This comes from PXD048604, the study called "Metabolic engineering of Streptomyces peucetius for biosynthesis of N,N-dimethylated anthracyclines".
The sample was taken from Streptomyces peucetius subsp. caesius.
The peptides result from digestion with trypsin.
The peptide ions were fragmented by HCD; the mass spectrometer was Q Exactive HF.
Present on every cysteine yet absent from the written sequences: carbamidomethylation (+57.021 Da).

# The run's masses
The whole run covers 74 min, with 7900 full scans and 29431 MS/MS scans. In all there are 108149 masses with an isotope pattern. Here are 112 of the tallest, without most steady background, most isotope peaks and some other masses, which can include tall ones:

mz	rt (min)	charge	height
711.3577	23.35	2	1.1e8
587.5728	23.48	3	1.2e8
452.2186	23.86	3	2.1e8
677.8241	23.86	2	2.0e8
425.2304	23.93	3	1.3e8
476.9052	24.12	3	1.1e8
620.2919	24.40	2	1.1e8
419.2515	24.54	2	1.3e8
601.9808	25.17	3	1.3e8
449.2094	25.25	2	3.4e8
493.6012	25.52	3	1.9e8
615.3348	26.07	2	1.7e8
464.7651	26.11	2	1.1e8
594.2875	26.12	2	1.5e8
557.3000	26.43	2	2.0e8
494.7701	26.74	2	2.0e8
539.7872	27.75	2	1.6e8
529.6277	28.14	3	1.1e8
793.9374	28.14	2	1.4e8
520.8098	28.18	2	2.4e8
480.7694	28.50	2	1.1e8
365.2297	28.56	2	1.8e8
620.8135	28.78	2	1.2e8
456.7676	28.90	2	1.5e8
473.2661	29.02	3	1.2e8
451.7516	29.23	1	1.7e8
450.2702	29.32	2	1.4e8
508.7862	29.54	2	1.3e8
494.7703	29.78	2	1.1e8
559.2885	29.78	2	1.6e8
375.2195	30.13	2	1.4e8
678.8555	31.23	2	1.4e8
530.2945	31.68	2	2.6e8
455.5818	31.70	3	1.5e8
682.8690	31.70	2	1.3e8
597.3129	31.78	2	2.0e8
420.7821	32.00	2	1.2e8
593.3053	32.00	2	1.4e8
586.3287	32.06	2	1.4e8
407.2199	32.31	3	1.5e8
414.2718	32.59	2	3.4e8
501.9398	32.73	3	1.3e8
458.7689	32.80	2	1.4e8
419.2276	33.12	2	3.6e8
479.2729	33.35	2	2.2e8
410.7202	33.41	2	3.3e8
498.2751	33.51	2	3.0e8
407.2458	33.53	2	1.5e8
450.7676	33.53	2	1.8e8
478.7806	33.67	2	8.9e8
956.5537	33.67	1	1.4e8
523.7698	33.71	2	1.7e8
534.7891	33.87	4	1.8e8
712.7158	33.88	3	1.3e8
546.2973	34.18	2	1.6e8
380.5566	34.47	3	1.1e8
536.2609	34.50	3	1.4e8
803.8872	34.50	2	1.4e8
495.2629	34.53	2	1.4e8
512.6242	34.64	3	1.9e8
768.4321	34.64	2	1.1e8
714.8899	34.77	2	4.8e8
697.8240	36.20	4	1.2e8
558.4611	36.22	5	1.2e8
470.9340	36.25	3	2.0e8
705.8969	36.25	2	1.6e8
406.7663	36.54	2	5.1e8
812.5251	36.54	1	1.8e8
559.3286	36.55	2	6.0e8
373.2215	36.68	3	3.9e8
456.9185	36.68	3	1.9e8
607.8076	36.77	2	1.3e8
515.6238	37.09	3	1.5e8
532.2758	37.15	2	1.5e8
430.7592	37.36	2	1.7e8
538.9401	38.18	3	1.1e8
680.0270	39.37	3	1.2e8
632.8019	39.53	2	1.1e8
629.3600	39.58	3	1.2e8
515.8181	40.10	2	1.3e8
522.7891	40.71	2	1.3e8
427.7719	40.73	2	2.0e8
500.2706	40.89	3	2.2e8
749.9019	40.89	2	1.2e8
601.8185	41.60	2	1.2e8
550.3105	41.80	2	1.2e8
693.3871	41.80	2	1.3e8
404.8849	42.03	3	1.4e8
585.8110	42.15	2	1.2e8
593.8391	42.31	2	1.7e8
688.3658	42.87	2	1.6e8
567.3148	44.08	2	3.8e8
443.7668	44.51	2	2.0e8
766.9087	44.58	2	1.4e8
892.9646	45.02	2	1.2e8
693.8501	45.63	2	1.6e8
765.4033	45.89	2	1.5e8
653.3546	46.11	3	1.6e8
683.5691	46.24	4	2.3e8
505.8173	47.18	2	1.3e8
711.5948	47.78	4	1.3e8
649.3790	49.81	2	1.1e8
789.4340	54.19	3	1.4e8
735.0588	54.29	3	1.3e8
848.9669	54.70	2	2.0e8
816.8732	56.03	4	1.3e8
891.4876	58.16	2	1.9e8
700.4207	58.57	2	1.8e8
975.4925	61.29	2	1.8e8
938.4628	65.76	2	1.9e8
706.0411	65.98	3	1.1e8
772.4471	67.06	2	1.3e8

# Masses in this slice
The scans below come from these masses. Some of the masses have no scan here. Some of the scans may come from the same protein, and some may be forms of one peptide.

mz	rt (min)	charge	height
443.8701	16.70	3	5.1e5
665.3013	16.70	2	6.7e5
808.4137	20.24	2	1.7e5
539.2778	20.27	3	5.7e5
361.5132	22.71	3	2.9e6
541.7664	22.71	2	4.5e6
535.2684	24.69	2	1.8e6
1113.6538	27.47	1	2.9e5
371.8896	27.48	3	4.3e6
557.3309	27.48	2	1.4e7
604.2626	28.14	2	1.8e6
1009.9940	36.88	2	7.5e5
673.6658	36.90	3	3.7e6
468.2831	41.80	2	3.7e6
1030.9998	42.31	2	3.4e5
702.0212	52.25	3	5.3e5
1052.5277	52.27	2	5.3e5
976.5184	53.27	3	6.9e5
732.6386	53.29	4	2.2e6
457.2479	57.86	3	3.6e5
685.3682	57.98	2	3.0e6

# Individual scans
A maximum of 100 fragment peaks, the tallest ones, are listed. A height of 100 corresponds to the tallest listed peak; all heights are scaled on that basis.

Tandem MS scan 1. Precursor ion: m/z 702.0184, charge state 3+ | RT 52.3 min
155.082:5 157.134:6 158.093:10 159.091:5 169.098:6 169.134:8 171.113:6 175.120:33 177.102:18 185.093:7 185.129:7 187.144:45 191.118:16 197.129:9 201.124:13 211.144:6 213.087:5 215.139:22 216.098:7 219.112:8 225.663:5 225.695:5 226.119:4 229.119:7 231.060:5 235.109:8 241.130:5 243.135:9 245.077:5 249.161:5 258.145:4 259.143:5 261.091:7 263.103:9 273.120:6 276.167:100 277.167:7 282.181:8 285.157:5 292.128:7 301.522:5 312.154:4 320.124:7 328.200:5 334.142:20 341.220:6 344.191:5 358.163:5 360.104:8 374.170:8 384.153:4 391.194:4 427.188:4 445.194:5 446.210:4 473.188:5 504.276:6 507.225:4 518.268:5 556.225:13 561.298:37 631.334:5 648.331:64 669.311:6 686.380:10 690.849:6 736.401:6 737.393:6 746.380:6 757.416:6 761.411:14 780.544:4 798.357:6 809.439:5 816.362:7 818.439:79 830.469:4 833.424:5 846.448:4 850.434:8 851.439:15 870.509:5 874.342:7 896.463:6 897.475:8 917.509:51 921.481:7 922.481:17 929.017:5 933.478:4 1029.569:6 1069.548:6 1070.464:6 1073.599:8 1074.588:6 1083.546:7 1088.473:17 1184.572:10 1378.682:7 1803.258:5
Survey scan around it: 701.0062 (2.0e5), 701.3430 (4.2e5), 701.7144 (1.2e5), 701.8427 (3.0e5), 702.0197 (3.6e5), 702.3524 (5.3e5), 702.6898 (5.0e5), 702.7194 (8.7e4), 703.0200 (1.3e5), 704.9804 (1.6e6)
Possible sequences:
- TLDDELESQGVVGISGIDTR - 99%
Fragment matches: 175.120 y1+; 276.167 y2+; 391.194 y3+; 504.276 y4+; 561.298 y5+; 648.331 y6+; 761.411 y7+; 818.439 y8+; 917.509 y9+; 1073.599 y11+; 215.139 b2+; 445.194 b4+; 816.362 b7+; 1088.473 b10+; 158.093 y1-NH3+; 259.143 y2-NH3+; 374.170 y3-NH3+; 197.129 b2-H2O+; 312.154 b3-H2O+; 427.188 b4-H2O+; 556.225 b5-H2O+; 669.311 b6-H2O+; 798.357 b7-H2O+; 1070.464 b10-H2O+; 187.144 a2+; 171.113 GI internal; 201.124 IS internal; 216.098 SQ internal; 229.119 LD internal; 231.060 DD internal; 243.135 EL internal; 245.077 DE internal; 258.145 GIS internal; 273.120 SQG internal; 285.157 QGV internal; 358.163 DEL internal; 360.104 DDE internal; 473.188 LDDE internal

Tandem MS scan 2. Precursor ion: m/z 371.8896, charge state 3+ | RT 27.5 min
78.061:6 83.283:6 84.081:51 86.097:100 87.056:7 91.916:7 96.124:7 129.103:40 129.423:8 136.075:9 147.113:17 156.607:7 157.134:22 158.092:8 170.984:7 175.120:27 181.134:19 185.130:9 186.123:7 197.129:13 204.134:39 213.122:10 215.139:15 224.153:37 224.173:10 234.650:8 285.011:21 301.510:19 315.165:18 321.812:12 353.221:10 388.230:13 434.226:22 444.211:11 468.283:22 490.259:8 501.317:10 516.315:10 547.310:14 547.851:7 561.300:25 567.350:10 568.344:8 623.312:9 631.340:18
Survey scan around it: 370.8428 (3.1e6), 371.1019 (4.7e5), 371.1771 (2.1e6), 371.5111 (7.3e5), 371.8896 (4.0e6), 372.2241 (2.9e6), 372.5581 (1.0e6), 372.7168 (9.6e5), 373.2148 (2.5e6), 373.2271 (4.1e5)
Possible sequences:
- KIEPVLTEGK - 99%
Fragment matches: 147.113 y1+; 204.134 y2+; 434.226 y4+; 547.310 y5+; 468.283 b4+; 567.350 b5+; 129.103 y1-H2O+; 186.123 y2-H2O+; 315.165 y3-H2O+; 224.173 b2-H2O+; 353.221 b3-H2O+; 84.081 imm K-NH3; 86.097 imm L/I

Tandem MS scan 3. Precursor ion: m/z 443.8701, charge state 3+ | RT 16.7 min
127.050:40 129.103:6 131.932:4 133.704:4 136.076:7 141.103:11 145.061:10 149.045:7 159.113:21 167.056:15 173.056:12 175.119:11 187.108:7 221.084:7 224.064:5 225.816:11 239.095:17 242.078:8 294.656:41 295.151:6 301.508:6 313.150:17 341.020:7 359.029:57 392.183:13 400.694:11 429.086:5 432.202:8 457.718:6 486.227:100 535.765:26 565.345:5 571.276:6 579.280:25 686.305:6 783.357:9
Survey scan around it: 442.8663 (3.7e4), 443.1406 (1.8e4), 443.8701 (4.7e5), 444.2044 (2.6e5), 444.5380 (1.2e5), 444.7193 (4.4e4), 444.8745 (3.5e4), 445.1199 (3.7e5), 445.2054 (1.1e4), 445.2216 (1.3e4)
Possible sequences:
- GDSVGNPDRPCR - 99%
Fragment matches: 175.119 y1+; 432.202 y3+; 294.656 y4++; 400.694 y6++; 457.718 y7++; 486.227 y8++; 535.765 y9++; 579.280 y10++; 173.056 b2+; 571.276 y4-NH3+; 686.305 y5-NH3+; 783.357 y6-NH3+; 392.183 y6-NH3++; 242.078 b3-H2O+; 145.061 a2+; 159.113 SV-CO internal; 187.108 SV internal

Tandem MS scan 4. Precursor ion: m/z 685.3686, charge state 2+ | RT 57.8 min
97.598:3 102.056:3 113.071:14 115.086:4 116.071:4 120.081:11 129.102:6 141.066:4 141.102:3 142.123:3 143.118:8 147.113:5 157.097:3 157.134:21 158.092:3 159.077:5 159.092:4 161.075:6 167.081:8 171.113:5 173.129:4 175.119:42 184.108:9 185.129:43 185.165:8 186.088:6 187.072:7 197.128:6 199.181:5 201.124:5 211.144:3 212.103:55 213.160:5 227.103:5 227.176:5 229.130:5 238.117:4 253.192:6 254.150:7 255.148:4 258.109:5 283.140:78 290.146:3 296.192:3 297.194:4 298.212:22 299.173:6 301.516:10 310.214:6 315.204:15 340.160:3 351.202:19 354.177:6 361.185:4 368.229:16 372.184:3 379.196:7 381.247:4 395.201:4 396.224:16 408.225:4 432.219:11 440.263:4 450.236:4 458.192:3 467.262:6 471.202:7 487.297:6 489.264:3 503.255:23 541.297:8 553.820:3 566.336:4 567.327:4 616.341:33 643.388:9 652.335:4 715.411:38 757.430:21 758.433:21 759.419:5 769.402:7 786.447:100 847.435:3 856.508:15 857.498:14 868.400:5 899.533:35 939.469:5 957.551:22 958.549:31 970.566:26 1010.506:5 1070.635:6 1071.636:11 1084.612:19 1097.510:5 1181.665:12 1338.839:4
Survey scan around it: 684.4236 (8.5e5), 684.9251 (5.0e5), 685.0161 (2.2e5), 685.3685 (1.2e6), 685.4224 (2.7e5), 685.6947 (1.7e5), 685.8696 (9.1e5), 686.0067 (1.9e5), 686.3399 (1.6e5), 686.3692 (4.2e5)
Possible sequences:
- GMPNAIAVLAAADR - 99%
Protein: Fructose-1,6-bisphosphatase (glpX, A0ABY6IAY5)
Fragment matches: 175.119 y1+; 290.146 y2+; 361.185 y3+; 432.219 y4+; 503.255 y5+; 616.341 y6+; 715.411 y7+; 786.447 y8+; 899.533 y9+; 970.566 y10+; 1084.612 y11+; 1181.665 y12+; 471.202 b5+; 158.092 y1-NH3+; 161.075 a2+; 258.109 AAD internal; 283.140 PNA internal; 299.173 NAI internal; 396.224 PNAI internal; 467.262 PNAIA internal
Likely interfering peptide: ALLLTVNGVAAGLR, 2+, precursor 684.42. Ions: 185.129 b2+; 298.212 b3+; 487.297 y5+; 643.388 y7+; 757.430 y8+; 957.551 y10+; 1070.635 y11+

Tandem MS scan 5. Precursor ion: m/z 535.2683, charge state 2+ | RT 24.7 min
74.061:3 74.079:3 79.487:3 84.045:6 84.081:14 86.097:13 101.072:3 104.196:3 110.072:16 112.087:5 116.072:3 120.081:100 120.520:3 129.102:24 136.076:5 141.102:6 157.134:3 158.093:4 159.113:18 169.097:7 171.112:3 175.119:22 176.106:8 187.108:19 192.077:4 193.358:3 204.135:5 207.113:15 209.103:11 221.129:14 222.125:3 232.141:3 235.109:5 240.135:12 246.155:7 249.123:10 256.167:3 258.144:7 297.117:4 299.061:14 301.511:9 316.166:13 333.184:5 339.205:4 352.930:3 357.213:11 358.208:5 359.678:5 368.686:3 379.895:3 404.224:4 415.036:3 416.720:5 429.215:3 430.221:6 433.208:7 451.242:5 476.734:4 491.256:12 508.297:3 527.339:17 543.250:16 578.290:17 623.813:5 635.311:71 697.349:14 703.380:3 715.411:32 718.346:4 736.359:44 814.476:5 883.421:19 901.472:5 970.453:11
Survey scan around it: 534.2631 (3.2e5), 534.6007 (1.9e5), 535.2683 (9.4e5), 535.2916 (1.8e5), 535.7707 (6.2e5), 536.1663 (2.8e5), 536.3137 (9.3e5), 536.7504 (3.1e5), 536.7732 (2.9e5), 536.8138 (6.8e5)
Possible sequences:
- VSFTGSSATGR - 99%
Fragment matches: 175.119 y1+; 232.141 y2+; 333.184 y3+; 404.224 y4+; 491.256 y5+; 578.290 y6+; 635.311 y7+; 736.359 y8+; 368.686 y8++; 883.421 y9+; 970.453 y10+; 187.108 b2+; 158.093 y1-NH3+; 718.346 y8-H2O+; 359.678 y8-H2O++; 433.208 y9-H2O++; 476.734 y10-H2O++; 169.097 b2-H2O+; 316.166 b3-H2O+; 159.113 a2+; 207.113 SF-CO internal; 221.129 FT-CO internal; 235.109 SF internal; 249.123 FT internal; 74.061 imm T; 112.087 imm R-NH3; 120.081 imm F

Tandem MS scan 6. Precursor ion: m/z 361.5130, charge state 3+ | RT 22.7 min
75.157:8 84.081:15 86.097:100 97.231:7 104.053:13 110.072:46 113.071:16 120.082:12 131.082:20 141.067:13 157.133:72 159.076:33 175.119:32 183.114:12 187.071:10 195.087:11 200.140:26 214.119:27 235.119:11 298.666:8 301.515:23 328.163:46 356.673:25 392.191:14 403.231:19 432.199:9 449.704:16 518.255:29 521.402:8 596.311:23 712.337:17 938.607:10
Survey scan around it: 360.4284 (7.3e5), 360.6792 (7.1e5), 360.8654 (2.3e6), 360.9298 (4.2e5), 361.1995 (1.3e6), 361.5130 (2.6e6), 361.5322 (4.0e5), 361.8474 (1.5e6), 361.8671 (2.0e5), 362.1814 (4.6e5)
Possible sequences:
- ALDAGHDLDR - 99%
Protein: Fructose-1,6-bisphosphatase (glpX, A0ABY6IAY5)
Fragment matches: 175.119 y1+; 403.231 y3+; 518.255 y4+; 328.163 y5++; 712.337 y6+; 356.673 y6++; 392.191 y7++; 449.704 y8++; 157.133 a2+; 159.076 DA-CO internal; 187.071 DA internal; 195.087 GH internal; 86.097 imm L/I; 110.072 imm H

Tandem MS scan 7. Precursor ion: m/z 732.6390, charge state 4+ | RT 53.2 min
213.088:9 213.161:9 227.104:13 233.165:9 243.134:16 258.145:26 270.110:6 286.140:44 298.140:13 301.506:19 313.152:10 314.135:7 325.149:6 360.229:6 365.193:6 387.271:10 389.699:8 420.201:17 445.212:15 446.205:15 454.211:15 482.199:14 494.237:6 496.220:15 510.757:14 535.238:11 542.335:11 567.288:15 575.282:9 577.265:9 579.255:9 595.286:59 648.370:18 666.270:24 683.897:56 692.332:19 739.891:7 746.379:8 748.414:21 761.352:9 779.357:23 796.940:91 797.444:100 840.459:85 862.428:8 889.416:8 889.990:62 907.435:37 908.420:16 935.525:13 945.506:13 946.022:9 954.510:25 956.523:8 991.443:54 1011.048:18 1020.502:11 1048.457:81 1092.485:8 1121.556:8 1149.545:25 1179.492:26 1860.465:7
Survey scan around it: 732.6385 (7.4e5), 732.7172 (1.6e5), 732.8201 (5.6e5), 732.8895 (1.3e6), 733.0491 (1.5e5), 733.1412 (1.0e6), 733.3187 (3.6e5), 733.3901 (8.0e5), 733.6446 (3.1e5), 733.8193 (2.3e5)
Possible sequences:
- TENHLPSQLEVSPEAPDRNLALELVR - 99%
Protein: Fructose-1,6-bisphosphatase (glpX, A0ABY6IAY5)
Fragment matches: 387.271 y3+; 542.335 y9++; 648.370 y11++; 683.897 y12++; 748.414 y13++; 796.940 y14++; 840.459 y15++; 889.990 y16++; 954.510 y17++; 1011.048 y18++; 482.199 b4+; 595.286 b5+; 298.140 b5++; 692.332 b6+; 779.357 b7+; 907.435 b8+; 454.211 b8++; 1020.502 b9+; 510.757 b9++; 1149.545 b10+; 575.282 b10++; 739.891 y13-NH3++; 945.506 y17-H2O++; 213.088 b2-H2O+; 577.265 b5-H2O+; 761.352 b7-H2O+; 889.416 b8-H2O+; 445.212 b8-H2O++; 567.288 a5+; 1121.556 a10+; 213.161 LV internal; 227.104 PE internal; 243.134 LE internal; 313.152 PSQ internal; 314.135 SPE internal; 365.193 NHL internal; 494.237 ENHL internal; 797.444 y14++ M+1

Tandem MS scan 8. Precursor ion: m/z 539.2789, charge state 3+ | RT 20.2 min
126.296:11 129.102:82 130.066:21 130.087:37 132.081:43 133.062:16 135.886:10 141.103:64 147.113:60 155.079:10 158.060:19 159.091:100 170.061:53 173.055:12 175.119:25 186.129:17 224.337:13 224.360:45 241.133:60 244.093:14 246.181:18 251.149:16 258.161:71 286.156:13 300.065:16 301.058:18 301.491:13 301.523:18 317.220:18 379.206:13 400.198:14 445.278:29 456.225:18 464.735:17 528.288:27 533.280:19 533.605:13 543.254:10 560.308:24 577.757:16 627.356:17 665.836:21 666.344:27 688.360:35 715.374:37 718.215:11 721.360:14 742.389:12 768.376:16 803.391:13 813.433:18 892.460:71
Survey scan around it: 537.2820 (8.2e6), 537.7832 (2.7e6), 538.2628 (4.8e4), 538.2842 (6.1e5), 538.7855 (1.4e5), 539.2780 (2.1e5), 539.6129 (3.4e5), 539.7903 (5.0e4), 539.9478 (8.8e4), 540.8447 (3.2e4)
Possible sequences:
- WVGRGEKN[Deamidated]GADGAAVK - 99%
Protein: Fructose-1,6-bisphosphatase (glpX, A0ABY6IAY5)
Fragment matches: 147.113 y1+; 246.181 y2+; 317.220 y3+; 445.278 y5+; 560.308 y6+; 688.360 y8+; 803.391 y9+; 665.836 y14++; 715.374 y15++; 286.156 b2+; 813.433 b7+; 464.735 b8++; 129.102 y1-H2O+; 130.087 y1-NH3+; 241.133 b4-H2O++; 456.225 b8-NH3++; 577.757 b11-NH3++; 258.161 a2+; 533.280 precursor-H2O+++; 533.605 precursor-NH3+++; 173.055 N[Deamidated]G internal; 244.093 N[Deamidated]GA internal; 159.091 imm W

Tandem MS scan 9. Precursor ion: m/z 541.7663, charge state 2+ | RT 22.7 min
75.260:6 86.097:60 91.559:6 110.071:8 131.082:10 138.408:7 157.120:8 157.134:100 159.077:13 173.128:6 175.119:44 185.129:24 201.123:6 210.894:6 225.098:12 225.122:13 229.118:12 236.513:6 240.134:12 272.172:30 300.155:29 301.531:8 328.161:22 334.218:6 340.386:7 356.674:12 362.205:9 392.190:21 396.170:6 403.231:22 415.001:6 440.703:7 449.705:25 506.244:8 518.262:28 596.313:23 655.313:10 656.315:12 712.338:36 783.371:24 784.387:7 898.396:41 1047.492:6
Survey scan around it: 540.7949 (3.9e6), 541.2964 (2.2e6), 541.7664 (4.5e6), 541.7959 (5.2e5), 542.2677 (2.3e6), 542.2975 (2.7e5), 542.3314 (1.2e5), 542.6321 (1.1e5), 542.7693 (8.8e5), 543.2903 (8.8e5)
Same neutral mass as scan 6, in a different charge state and at about the same time. Shared peaks include scan 6's y1+, y3+, y4+, y5++, y6+, y6++, y7++ and y8++.
Possible sequences:
- ALDAGHDLDR - 99%
Protein: Fructose-1,6-bisphosphatase (glpX, A0ABY6IAY5)
Fragment matches: 175.119 y1+; 403.231 y3+; 518.262 y4+; 655.313 y5+; 328.161 y5++; 712.338 y6+; 356.674 y6++; 783.371 y7+; 392.190 y7++; 898.396 y8+; 449.705 y8++; 506.244 y9++; 185.129 b2+; 300.155 b3+; 440.703 y8-H2O++; 157.134 a2+; 201.123 LD-CO internal; 229.118 LD internal; 86.097 imm L/I; 110.071 imm H

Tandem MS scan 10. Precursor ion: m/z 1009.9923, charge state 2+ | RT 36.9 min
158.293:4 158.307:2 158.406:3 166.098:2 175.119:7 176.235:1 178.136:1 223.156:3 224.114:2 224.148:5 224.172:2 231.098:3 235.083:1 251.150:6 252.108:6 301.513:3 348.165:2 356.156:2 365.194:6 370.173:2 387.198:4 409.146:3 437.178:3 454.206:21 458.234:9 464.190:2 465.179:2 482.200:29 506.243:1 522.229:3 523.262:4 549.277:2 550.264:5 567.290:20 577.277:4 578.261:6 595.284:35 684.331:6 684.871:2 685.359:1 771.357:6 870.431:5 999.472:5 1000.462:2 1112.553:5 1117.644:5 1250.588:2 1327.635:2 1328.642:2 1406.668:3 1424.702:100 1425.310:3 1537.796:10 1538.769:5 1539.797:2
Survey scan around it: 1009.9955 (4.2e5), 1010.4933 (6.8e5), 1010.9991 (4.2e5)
Possible sequences:
- TENHLPSQLEVSPEAPDR - 99%
Protein: Fructose-1,6-bisphosphatase (glpX, A0ABY6IAY5)
Fragment matches: 175.119 y1+; 387.198 y3+; 458.234 y4+; 684.331 y6+; 771.357 y7+; 870.431 y8+; 999.472 y9+; 1112.553 y10+; 1327.635 y12+; 1424.702 y13+; 1537.796 y14+; 231.098 b2+; 482.200 b4+; 595.284 b5+; 370.173 y3-NH3+; 464.190 b4-H2O+; 577.277 b5-H2O+; 578.261 b5-NH3+; 454.206 a4+; 567.290 a5+; 223.156 HL-CO internal; 224.114 NH-CO internal; 251.150 HL internal; 252.108 NH internal; 365.194 NHL internal; 1328.642 y12+ M+1

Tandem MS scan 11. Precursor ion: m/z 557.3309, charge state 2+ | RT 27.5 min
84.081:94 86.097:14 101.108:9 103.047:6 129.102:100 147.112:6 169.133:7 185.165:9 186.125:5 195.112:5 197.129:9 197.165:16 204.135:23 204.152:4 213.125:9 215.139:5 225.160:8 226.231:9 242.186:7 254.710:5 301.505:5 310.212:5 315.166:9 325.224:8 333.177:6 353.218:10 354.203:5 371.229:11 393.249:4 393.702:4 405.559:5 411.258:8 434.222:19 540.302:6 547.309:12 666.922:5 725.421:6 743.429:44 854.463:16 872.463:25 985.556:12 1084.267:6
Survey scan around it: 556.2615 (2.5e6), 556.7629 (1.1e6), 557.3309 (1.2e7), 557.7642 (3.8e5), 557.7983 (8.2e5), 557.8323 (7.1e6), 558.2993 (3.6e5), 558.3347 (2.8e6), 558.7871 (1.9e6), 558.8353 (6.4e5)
The same neutral mass as scan 2, in a different charge state and at about the same time. Shared peaks include scan 2's y1+, y2+, y4+ and y5+.
Possible sequences:
- KIEPVLTEGK - 99%
Fragment matches: 147.112 y1+; 204.135 y2+; 333.177 y3+; 434.222 y4+; 547.309 y5+; 743.429 y7+; 872.463 y8+; 985.556 y9+; 242.186 b2+; 371.229 b3+; 129.102 y1-H2O+; 186.125 y2-H2O+; 315.166 y3-H2O+; 725.421 y7-H2O+; 854.463 y8-H2O+; 225.160 b2-NH3+; 353.218 b3-H2O+; 354.203 b3-NH3+; 101.108 a1+; 169.133 PV-CO internal; 197.129 PV internal; 215.139 LT internal; 310.212 PVL internal; 411.258 PVLT internal; 540.302 PVLTE internal; 84.081 imm K-NH3; 86.097 imm L/I

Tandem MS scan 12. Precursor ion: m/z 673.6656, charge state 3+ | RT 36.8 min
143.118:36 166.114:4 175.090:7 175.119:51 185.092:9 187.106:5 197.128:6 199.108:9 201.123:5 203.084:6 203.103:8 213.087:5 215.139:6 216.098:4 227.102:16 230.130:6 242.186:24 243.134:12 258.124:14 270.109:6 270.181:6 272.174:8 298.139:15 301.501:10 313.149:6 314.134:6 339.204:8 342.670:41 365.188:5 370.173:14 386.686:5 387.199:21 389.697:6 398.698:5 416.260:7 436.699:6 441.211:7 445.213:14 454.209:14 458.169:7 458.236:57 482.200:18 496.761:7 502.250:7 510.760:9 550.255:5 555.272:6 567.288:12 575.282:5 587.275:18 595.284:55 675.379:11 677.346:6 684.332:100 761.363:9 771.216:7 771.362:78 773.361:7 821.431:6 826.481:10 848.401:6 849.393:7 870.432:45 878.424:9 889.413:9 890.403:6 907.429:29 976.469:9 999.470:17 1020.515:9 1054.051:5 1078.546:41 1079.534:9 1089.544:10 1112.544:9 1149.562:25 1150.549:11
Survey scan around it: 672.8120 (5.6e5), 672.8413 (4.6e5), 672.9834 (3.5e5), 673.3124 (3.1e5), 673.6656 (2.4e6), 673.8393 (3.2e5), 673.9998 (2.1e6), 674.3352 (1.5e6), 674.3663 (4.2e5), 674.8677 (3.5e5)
The same neutral mass as scan 10, in a different charge state and at about the same time. The peaks in common include that scan's b5+, y1+, y3+, y4+, y6+, y7+, y8+ and y9+.
Possible sequences:
- TENHLPSQLEVSPEAPDR - 99%
Protein: Fructose-1,6-bisphosphatase (glpX, A0ABY6IAY5)
Fragment matches: 175.119 y1+; 387.199 y3+; 458.236 y4+; 587.275 y5+; 684.332 y6+; 342.670 y6++; 771.362 y7+; 870.432 y8+; 999.470 y9+; 482.200 b4+; 595.284 b5+; 907.429 b8+; 1020.515 b9+; 510.760 b9++; 1149.562 b10+; 575.282 b10++; 370.173 y3-NH3+; 441.211 y4-NH3+; 213.087 b2-H2O+; 761.363 b7-H2O+; 889.413 b8-H2O+; 890.403 b8-NH3+; 445.213 b8-H2O++; 502.250 b9-NH3++; 203.103 a2+; 567.288 a5+; 185.092 PS internal; 187.106 VS internal; 199.108 PE-CO internal; 215.139 LE-CO internal; 216.098 SQ internal; 227.102 PE internal; 243.134 LE internal; 298.139 PEA internal; 313.149 PSQ internal; 314.134 SPE internal

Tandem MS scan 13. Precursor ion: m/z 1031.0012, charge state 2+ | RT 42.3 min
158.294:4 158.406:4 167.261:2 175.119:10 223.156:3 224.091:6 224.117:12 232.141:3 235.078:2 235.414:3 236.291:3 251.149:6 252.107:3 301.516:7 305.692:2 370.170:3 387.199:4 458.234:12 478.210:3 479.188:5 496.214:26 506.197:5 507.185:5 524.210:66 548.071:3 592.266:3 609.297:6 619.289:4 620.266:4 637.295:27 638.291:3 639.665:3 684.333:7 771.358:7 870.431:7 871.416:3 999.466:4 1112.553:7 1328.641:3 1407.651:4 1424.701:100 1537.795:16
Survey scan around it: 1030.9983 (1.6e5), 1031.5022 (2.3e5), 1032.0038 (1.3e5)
Against scan 12, this peptide measures about 42.01 Da heavier. Shared peaks include scan 12's y1+, y3+, y4+, y6+, y7+, y8+ and y9+. Shifted by that mass: scan 12's b4+ to 524.210, b5+ to 637.295.
Possible sequences:
- [Acetyl]-TENHLPSQLEVSPEAPDR - 99%
Protein: Fructose-1,6-bisphosphatase (glpX, A0ABY6IAY5)
Fragment matches: 175.119 y1+; 387.199 y3+; 458.234 y4+; 684.333 y6+; 771.358 y7+; 870.431 y8+; 999.466 y9+; 1112.553 y10+; 1424.701 y13+; 1537.795 y14+; 524.210 b4+; 637.295 b5+; 370.170 y3-NH3+; 506.197 b4-H2O+; 507.185 b4-NH3+; 619.289 b5-H2O+; 620.266 b5-NH3+; 496.214 a4+; 609.297 a5+; 223.156 HL-CO internal; 251.149 HL internal; 252.107 NH internal

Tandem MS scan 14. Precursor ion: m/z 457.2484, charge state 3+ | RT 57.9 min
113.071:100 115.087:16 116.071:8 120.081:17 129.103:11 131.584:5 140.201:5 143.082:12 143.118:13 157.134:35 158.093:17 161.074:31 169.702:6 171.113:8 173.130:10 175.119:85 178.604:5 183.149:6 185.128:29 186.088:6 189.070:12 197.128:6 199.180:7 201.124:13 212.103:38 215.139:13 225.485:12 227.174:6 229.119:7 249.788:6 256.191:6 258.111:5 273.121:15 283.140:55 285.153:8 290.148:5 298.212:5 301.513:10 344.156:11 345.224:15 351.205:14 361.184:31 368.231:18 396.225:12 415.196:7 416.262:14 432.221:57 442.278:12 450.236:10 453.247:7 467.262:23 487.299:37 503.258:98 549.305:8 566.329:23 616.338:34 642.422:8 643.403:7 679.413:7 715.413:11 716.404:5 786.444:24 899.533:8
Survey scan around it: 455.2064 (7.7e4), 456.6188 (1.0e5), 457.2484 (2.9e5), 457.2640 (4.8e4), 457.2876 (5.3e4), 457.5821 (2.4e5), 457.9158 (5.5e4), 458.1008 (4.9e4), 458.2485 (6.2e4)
Same neutral mass as scan 4, in a different charge state and at about the same time. Recurring here: scan 4's y2+, y3+, y4+, y5+, y6+, y7+, y8+ and y9+.
Possible sequences:
- GMPNAIAVLAAADR - 99%
Protein: Fructose-1,6-bisphosphatase (glpX, A0ABY6IAY5)
Fragment matches: 175.119 y1+; 290.148 y2+; 361.184 y3+; 432.221 y4+; 503.258 y5+; 616.338 y6+; 715.413 y7+; 786.444 y8+; 899.533 y9+; 189.070 b2+; 158.093 y1-NH3+; 273.121 y2-NH3+; 344.156 y3-NH3+; 415.196 y4-NH3+; 161.074 a2+; 258.111 AAD internal; 283.140 PNA internal; 396.225 PNAI internal; 467.262 PNAIA internal; 566.329 PNAIAV internal
Likely interfering peptide: ALLLTVNGVAAGLR, 3+, precursor 456.62. Ions: 185.128 b2+; 298.212 b3+; 345.224 y3+; 416.262 y4+; 487.299 y5+

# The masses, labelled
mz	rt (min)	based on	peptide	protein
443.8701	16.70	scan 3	GDSVGNPDRPCR	-
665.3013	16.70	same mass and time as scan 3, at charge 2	GDSVGNPDRPCR	-
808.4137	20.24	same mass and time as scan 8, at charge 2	WVGRGEKN[Deamidated]GADGAAVK	glpX
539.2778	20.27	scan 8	WVGRGEKN[Deamidated]GADGAAVK	glpX
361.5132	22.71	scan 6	ALDAGHDLDR	glpX
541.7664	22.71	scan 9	ALDAGHDLDR	glpX
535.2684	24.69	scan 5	VSFTGSSATGR	-
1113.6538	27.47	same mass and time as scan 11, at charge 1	KIEPVLTEGK	-
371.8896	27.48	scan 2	KIEPVLTEGK	-
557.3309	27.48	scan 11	KIEPVLTEGK	-
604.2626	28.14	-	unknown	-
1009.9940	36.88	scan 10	TENHLPSQLEVSPEAPDR	glpX
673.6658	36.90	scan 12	TENHLPSQLEVSPEAPDR	glpX
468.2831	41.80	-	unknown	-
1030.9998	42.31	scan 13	[Acetyl]-TENHLPSQLEVSPEAPDR	glpX
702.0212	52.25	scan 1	TLDDELESQGVVGISGIDTR	-
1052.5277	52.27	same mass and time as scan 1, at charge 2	TLDDELESQGVVGISGIDTR	-
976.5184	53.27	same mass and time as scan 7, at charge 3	TENHLPSQLEVSPEAPDRNLALELVR	glpX
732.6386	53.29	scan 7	TENHLPSQLEVSPEAPDRNLALELVR	glpX
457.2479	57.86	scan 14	GMPNAIAVLAAADR	glpX
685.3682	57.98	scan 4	GMPNAIAVLAAADR	glpX

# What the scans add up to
- Scans 4, 6, 7, 8, 9, 10, 12, 13 and 14: 5 peptides of Fructose-1,6-bisphosphatase (glpX, A0ABY6IAY5). These scans cover residues 2-27, 39-54, 112-125 and 260-269 of its 343 residues.